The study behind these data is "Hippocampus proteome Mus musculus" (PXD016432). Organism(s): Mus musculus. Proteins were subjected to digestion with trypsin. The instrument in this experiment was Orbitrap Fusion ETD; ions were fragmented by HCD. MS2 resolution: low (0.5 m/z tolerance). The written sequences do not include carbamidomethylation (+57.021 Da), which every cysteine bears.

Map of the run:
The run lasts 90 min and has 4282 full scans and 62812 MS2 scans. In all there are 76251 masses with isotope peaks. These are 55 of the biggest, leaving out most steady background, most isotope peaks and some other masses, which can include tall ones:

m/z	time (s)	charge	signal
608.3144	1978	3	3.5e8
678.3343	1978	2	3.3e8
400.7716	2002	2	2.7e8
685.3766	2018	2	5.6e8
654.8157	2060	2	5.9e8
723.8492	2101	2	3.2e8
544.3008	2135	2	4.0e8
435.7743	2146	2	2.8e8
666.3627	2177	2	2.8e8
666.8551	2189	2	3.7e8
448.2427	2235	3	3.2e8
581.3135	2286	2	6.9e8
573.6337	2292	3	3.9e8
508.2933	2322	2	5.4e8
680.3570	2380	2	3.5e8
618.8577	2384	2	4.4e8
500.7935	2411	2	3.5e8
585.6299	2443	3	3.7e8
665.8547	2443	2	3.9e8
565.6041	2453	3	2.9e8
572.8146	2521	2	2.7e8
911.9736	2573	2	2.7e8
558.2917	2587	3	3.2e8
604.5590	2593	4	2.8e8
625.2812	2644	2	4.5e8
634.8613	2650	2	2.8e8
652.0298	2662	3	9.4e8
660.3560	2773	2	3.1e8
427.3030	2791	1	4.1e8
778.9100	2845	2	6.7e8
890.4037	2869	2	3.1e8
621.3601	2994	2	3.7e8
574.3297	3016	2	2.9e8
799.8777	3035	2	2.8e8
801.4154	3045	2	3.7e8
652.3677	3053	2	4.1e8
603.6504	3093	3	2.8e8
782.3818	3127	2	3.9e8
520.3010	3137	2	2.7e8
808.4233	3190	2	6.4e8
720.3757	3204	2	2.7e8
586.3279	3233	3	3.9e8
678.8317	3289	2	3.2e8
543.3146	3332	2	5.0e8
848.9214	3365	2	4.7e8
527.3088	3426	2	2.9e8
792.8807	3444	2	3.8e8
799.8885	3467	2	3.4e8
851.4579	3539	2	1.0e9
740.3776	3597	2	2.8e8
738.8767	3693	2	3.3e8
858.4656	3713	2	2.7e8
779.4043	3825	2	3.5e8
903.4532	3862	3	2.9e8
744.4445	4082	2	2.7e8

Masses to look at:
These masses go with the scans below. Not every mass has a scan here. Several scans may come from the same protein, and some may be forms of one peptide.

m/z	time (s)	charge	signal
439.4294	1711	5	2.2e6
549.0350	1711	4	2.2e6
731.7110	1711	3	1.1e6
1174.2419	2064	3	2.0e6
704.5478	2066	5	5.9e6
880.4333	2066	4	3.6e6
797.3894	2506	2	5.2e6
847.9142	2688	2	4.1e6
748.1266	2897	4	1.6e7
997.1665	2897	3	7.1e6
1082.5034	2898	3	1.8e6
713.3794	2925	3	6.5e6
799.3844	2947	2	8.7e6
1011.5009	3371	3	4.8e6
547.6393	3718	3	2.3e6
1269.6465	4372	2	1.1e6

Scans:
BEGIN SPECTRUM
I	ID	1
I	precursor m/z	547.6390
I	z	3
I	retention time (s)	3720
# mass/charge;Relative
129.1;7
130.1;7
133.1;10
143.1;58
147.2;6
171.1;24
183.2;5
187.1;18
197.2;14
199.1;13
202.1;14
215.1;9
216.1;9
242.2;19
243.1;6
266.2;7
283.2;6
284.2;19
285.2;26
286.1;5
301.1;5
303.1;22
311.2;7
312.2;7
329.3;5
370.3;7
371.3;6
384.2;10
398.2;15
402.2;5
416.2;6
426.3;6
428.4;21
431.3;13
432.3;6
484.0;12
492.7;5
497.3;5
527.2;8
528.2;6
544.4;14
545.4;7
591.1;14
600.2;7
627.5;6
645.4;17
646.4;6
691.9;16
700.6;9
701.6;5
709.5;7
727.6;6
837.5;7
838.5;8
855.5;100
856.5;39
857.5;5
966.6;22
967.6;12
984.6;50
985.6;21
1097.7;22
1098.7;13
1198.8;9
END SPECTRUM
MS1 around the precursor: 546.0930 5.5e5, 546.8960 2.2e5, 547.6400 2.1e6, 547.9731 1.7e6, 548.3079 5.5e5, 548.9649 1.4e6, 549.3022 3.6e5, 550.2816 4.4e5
Possible peptides:
* [+43.0058]-VVSNTIEPLTLFHK (0.85)
From: Microtubule-associated protein 1A (Map1a, Q9QYR6)
Peak identities: 129.1 is y1-18, 130.1 is y1-17, 143.1 is b1, 147.2 is y1, 216.1 is y3^2, 242.2 is b2, 266.2 is y2-18, 284.2 is y2, 301.1 is a3, 311.2 is b3-18, 329.3 is b3, 426.3 is b4-17, 428.4 is y7^2, 431.3 is y3, 484.0 is y8-18^2, 492.7 is y8^2, 527.2 is b5-17 or y4-17, 544.4 is y4, 600.2 is y10^2, 645.4 is y5, 646.4 is y5+i, 700.6 is y12^2, 837.5 is y7-18, 838.5 is y7-17, 855.5 is y7, 856.5 is y7+i, 966.6 is y8-18, 967.6 is y8-18+i, 984.6 is y8, 985.6 is y8+i, 1097.7 is y9 or b10, 1198.8 is y10

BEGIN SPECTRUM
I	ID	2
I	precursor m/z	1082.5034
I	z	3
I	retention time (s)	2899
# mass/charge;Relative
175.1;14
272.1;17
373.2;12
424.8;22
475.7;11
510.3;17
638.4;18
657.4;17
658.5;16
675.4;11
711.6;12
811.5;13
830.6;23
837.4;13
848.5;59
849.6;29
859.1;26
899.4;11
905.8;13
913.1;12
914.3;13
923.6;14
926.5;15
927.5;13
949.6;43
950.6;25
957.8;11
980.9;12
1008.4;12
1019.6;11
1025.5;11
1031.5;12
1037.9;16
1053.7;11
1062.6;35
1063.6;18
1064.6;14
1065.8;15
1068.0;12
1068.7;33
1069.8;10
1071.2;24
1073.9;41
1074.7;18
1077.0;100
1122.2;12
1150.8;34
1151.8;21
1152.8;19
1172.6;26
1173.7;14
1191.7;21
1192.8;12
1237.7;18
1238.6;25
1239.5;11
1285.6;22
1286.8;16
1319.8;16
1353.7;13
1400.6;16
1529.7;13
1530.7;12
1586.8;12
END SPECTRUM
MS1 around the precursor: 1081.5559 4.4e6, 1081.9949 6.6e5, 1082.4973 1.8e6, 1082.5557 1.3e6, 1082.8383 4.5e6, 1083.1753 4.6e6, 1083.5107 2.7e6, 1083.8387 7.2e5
Possible peptides:
* [+43.0058]-YSEERESTFLDEGPNEQEITPLQHTPR (0.50)
From: Microtubule-associated protein 1A (Map1a, Q9QYR6), if the peptide is right
Peak identities: 175.1 is y1, 272.1 is y2, 373.2 is y3, 424.8 is y7^2, 510.3 is y4, 638.4 is y5, 830.6 is y14^2, 837.4 is b6, 848.5 is y7, 849.6 is y7+i, 859.1 is y15^2, 899.4 is b15^2, 923.6 is y16^2, 949.6 is y8, 950.6 is y8+i, 980.9 is y17^2, 1008.4 is b8-17, 1025.5 is b8, 1037.9 is y18^2, 1062.6 is y9, 1063.6 is y9+i, 1077.0 is p-18^3, 1172.6 is b9, 1191.7 is y10, 1192.8 is y10+i, 1285.6 is b10, 1319.8 is y11, 1400.6 is b11, 1529.7 is b12, 1530.7 is b12+i, 1586.8 is b13

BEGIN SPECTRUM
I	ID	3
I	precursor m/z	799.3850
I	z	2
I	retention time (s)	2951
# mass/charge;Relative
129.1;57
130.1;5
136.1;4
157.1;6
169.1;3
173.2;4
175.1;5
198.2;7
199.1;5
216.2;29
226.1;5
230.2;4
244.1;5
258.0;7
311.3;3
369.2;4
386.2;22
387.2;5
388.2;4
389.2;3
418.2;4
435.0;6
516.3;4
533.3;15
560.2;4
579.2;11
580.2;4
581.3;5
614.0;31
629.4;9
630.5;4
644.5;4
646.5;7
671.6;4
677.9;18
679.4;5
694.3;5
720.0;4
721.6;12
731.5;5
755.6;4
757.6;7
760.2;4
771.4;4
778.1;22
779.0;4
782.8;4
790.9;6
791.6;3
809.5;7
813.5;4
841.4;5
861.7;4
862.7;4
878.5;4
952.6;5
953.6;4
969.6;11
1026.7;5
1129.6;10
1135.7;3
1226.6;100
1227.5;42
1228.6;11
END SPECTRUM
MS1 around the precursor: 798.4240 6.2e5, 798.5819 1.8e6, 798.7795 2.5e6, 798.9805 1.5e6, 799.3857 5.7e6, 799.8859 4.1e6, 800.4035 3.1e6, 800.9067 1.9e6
Possible peptides:
* [+43.0058]-LSKPCCYIFPGGR (0.85)
From: Microtubule-associated protein 1A (Map1a, Q9QYR6) (or a close relative)
Peak identities: 129.1 is a1, 136.1 is imm Y, 175.1 is y1, 216.2 is a2, 226.1 is b2-18, 244.1 is b2, 369.2 is y4-17, 386.2 is y4, 387.2 is y4+i, 516.3 is y5-17, 533.3 is y5, 614.0 is y10^2, 629.4 is b5, 630.5 is b5+i, 646.5 is y6, 677.9 is y11^2, 721.6 is y12^2, 771.4 is b6-18, 809.5 is y7, 969.6 is y8, 1129.6 is y9, 1226.6 is y10, 1227.5 is y10+i

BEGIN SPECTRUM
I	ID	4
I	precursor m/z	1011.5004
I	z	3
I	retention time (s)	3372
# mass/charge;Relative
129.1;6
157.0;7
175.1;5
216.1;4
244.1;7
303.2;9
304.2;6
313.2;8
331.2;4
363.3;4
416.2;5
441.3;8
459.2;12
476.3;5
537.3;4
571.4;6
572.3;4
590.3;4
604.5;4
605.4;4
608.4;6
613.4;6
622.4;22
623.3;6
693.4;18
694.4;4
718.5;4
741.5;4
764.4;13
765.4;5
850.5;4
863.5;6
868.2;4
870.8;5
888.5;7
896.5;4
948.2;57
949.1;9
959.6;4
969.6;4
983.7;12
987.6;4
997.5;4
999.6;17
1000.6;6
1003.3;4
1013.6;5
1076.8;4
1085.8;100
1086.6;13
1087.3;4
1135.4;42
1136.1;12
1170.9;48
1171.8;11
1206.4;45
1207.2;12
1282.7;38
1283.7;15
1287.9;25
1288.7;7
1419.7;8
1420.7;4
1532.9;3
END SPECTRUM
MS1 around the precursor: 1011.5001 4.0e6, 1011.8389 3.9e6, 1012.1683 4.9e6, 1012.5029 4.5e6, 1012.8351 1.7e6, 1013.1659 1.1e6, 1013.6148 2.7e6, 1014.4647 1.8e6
Possible peptides:
* [+43.0058]-LSSQYAAVFGAPGHALHPGEPALGEVEER (0.85)
From: Microtubule-associated protein 1A (Map1a, Q9QYR6)
Peak identities: 129.1 is a1, 157.0 is b1, 175.1 is y1, 216.1 is a2, 244.1 is b2, 303.2 is a3, 313.2 is b3-18, 331.2 is b3, 441.3 is b4-18, 459.2 is b4, 622.4 is b5, 623.3 is b5+i, 693.4 is b6, 694.4 is b6+i, 718.5 is y6, 764.4 is b7, 765.4 is b7+i, 863.5 is b8, 948.2 is y18^2, 983.7 is y19^2, 999.6 is y9, 1000.6 is y9+i, 1085.8 is y21^2, 1135.4 is y22^2, 1170.9 is y23^2, 1206.4 is y24^2, 1282.7 is y12, 1283.7 is y12+i, 1287.9 is y25^2, 1419.7 is y13, 1532.9 is y14

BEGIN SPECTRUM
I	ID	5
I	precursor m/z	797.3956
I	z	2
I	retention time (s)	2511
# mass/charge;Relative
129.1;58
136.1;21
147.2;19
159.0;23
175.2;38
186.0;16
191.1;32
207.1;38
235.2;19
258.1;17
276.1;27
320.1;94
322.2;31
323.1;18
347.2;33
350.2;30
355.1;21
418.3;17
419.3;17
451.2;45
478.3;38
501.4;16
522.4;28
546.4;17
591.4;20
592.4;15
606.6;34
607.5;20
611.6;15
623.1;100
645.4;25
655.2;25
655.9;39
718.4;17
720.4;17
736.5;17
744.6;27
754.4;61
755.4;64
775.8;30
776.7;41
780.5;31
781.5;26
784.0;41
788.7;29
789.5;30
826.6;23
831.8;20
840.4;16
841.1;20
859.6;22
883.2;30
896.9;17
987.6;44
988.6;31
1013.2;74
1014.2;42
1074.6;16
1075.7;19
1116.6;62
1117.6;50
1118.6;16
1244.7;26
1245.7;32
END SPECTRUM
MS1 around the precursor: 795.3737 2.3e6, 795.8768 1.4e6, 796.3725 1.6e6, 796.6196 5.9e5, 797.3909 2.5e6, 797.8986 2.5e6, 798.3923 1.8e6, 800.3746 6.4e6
Possible peptides:
* YWKEQDVVQGWR (0.99)
From: Microtubule-associated protein 1A (Map1a, Q9QYR6)
Peak identities: 159.0 is imm W, 175.2 is y1, 322.2 is a2, 350.2 is b2, 418.3 is y3, 478.3 is b3, 546.4 is y4, 623.1 is y10^2, 645.4 is y5, 718.4 is b5-17, 744.6 is y6, 788.7 is p-18^2, 859.6 is y7, 987.6 is y8, 988.6 is y8+i, 1116.6 is y9, 1117.6 is y9+i, 1244.7 is y10

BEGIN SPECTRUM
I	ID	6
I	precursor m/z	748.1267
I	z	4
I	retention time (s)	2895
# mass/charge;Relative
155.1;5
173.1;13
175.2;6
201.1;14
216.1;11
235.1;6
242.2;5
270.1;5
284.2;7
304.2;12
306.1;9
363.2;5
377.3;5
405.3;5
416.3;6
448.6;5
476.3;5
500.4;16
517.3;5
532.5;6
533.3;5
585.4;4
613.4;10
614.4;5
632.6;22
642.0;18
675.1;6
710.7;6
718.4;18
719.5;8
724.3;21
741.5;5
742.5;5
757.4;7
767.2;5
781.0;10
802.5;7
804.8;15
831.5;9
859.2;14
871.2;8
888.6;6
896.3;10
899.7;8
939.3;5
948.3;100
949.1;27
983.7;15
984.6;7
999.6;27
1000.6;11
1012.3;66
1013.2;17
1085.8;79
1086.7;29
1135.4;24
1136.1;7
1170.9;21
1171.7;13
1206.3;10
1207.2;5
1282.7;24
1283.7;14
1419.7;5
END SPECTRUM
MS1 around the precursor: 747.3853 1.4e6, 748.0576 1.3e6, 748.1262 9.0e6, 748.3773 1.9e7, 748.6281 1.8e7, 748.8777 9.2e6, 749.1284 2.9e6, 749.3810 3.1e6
Against scan 4, the neutral mass is about 43.00 Da lighter. Recurring here: that scan's y12, y13, y18^2, y19^2, y21^2, y22^2, y23^2 and y24^2. Moved by the same mass: scan 4's b2 to 201.1.
Possible peptides:
* LSSQYAAVFGAPGHALHPGEPALGEVEER (0.99)
From: Microtubule-associated protein 1A (Map1a, Q9QYR6)
Peak identities: 173.1 is a2, 175.2 is y1, 201.1 is b2, 270.1 is b3-18, 304.2 is y2, 500.4 is y9^2, 632.6 is y18^3, 642.0 is y12^2, 718.4 is y6, 719.5 is y6+i, 724.3 is y21^3, 767.2 is y14^2, 781.0 is y23^3, 804.8 is y24^3, 831.5 is y7, 871.2 is y16^2, 896.3 is b27^3, 899.7 is y17^2, 948.3 is y18^2, 983.7 is y19^2, 999.6 is y9, 1000.6 is y9+i, 1012.3 is y20^2, 1085.8 is y21^2, 1135.4 is y22^2, 1170.9 is y23^2, 1206.3 is y24^2, 1282.7 is y12, 1283.7 is y12+i, 1419.7 is y13

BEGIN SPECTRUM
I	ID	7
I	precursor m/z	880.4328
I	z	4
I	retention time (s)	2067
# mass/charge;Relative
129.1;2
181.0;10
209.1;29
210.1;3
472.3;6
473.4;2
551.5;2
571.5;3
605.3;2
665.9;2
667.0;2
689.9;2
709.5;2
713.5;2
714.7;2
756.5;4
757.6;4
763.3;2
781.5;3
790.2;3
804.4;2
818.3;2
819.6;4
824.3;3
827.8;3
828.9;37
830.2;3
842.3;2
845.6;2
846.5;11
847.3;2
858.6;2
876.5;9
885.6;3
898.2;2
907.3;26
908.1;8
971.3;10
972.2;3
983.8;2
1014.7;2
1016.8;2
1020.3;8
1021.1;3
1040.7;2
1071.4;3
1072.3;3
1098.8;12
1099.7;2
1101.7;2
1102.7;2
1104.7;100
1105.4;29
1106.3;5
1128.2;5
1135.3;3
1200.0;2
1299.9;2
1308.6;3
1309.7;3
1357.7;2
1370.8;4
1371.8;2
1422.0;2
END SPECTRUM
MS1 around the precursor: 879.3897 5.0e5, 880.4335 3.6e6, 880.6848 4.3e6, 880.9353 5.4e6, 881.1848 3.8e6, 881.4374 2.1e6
Possible peptides:
* HAPGVSKEDAEEQTVKPGPEEAMSEEGKVPLSR (0.99)
From: Microtubule-associated protein 1A (Map1a, Q9QYR6)
Peak identities: 181.0 is a2, 209.1 is b2, 472.3 is y4, 473.4 is y4+i, 551.5 is y10^2, 571.5 is y5, 756.5 is y7, 790.2 is b15^2, 858.6 is y16^2, 885.6 is y8, 907.3 is y17^2, 971.3 is y18^2, 1014.7 is y9, 1071.4 is y20^2, 1101.7 is y10, 1102.7 is y10+i, 1104.7 is y31^3, 1299.9 is y24^2, 1308.6 is b25-18^2

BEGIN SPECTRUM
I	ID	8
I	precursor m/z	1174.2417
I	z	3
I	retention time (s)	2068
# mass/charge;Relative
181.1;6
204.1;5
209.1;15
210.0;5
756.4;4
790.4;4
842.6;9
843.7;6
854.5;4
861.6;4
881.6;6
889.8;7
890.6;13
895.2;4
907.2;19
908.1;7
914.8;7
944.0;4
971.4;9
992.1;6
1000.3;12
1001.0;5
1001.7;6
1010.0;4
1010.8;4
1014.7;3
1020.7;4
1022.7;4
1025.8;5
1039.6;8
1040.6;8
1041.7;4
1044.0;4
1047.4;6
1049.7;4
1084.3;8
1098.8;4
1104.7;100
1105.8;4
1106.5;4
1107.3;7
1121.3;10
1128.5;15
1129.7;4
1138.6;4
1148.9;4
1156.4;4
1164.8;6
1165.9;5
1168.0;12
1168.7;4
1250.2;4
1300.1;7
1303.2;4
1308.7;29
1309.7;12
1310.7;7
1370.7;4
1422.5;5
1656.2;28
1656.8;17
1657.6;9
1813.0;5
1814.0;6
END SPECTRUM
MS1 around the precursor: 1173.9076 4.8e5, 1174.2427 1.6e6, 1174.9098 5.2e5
Possible peptides:
* HAPGVSKEDAEEQ[+0.9840]TVKPGPEEAMSEEGKVPLSR via the M+1 peak (0.55)
* HAPGVSKEDAEEQTVKPGPEEAMSEEGKVPLSR via the M+2 peak (0.25)
The 1 Da shift has two readings: isotope or deamidation.
From: Microtubule-associated protein 1A (Map1a, Q9QYR6)
Peak identities for the leading candidate: 209.1 is b2, 756.4 is y7, 790.4 is b15^2, 854.5 is b16^2, 907.2 is y17^2, 1084.3 is y10-17, 1104.7 is y31^3, 1121.3 is b11, 1128.5 is y32^3, 1168.0 is p-18^3, 1300.1 is y24^2, 1656.2 is y31^2

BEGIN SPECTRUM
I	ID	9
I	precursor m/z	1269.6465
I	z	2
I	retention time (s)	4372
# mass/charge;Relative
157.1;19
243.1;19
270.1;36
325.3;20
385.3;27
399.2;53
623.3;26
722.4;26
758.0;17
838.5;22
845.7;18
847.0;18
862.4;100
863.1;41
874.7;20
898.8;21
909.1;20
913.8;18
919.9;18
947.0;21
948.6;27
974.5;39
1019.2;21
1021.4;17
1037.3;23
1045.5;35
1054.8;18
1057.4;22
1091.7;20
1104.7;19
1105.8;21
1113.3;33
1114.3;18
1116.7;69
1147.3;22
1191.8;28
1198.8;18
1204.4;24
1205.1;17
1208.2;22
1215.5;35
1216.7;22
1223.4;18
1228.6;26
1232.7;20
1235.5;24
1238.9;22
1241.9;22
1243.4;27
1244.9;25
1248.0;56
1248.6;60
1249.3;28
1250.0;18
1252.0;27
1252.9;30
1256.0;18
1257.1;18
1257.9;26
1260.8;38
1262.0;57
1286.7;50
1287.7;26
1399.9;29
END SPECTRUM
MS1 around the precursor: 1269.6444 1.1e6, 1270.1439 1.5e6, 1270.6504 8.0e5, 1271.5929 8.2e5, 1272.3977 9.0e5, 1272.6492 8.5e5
Possible peptides:
* [+43.0058]-LLEVSDDPQVLAVAAHDVGEYVR (0.85)
From: V-type proton ATPase subunit H (Atp6v1h, Q8BVE3)
Peak identities: 157.1 is b1, 270.1 is b2, 399.2 is b3, 623.3 is y5, 722.4 is y6, 862.4 is y16^2, 909.1 is b17^2, 919.9 is y17^2, 974.5 is y8, 1021.4 is y19^2, 1045.5 is y9, 1116.7 is y10, 1191.8 is y22^2, 1215.5 is y11, 1216.7 is y11+i, 1260.8 is p-18^2, 1286.7 is y12, 1287.7 is y12+i, 1399.9 is y13

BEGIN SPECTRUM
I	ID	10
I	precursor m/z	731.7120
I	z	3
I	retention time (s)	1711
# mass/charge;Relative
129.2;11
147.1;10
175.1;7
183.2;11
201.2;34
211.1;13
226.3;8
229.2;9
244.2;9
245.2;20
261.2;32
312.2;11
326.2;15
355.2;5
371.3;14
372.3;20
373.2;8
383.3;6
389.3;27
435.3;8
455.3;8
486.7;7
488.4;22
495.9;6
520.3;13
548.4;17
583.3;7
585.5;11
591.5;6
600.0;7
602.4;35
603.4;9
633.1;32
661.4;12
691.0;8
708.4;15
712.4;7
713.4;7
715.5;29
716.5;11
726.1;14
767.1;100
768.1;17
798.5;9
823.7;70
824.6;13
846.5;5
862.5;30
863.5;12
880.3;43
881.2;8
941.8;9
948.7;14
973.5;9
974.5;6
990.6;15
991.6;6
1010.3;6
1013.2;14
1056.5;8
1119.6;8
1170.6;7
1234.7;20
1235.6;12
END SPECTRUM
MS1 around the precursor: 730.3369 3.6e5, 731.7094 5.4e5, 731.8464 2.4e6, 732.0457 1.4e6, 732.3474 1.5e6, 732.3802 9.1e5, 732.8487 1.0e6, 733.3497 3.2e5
Possible peptides:
* APEHIIPQPTQTDRAPEHR (0.99)
From: Microtubule-associated protein 1A (Map1a, Q9QYR6)
Peak identities: 175.1 is y1, 312.2 is y2, 383.3 is y6^2, 435.3 is b4, 520.3 is y4-18 or a5, 548.4 is b5, 633.1 is y16^3, 661.4 is b6, 708.4 is y18^3, 726.1 is p-18^3, 767.1 is y13^2, 823.7 is y14^2, 862.5 is y7-18, 863.5 is y7-18+i, 880.3 is y7 or y15^2, 941.8 is b17^2, 948.7 is y16^2, 1010.3 is b18^2, 1013.2 is y17^2

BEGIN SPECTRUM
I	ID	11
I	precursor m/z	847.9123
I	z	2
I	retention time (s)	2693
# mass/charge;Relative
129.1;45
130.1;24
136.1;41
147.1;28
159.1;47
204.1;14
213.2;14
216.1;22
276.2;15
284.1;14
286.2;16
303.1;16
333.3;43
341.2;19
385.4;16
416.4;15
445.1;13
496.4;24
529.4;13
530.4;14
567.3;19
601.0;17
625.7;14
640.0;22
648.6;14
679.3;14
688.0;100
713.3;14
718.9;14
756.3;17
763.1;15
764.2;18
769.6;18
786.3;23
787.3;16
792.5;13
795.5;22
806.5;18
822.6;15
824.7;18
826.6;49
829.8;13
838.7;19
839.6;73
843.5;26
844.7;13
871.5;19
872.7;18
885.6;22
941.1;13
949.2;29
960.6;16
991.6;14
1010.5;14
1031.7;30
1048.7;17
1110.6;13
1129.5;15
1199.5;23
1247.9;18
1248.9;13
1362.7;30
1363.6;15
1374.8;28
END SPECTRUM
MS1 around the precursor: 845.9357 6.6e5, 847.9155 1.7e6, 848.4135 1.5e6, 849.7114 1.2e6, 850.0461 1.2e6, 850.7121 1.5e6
Possible peptides: no peptide assigned

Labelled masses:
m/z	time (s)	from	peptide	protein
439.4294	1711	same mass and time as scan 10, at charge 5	APEHIIPQPTQTDRAPEHR	Map1a
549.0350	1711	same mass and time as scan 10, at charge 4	APEHIIPQPTQTDRAPEHR	Map1a
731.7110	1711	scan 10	APEHIIPQPTQTDRAPEHR	Map1a
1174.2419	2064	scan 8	HAPGVSKEDAEEQ[+0.9840]TVKPGPEEAMSEEGKVPLSR via the M+1 peak (uncertain)	Map1a
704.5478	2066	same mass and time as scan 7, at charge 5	HAPGVSKEDAEEQTVKPGPEEAMSEEGKVPLSR	Map1a
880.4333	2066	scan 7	HAPGVSKEDAEEQTVKPGPEEAMSEEGKVPLSR	Map1a
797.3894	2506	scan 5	YWKEQDVVQGWR	Map1a
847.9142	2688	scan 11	no label	-
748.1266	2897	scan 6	LSSQYAAVFGAPGHALHPGEPALGEVEER	Map1a
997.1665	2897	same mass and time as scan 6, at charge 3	LSSQYAAVFGAPGHALHPGEPALGEVEER	Map1a
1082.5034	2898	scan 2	[+43.0058]-YSEERESTFLDEGPNEQEITPLQHTPR (only a guess)	Map1a, if the peptide is right
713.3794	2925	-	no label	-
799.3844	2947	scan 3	[+43.0058]-LSKPCCYIFPGGR	Map1a (or a close relative)
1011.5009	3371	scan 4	[+43.0058]-LSSQYAAVFGAPGHALHPGEPALGEVEER	Map1a
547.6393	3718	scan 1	[+43.0058]-VVSNTIEPLTLFHK	Map1a
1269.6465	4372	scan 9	[+43.0058]-LLEVSDDPQVLAVAAHDVGEYVR	Atp6v1h

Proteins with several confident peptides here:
- Scans 1, 3, 4, 5, 6, 7, 8 and 10: 6 peptides of Microtubule-associated protein 1A (Map1a, Q9QYR6). These scans cover residues 35-47, 179-192, 950-978, 1029-1061, 1486-1504 and 1620-1631 of its 2776 residues. 1 of the peptides could also come from a close relative. Scan 2 may belong here too.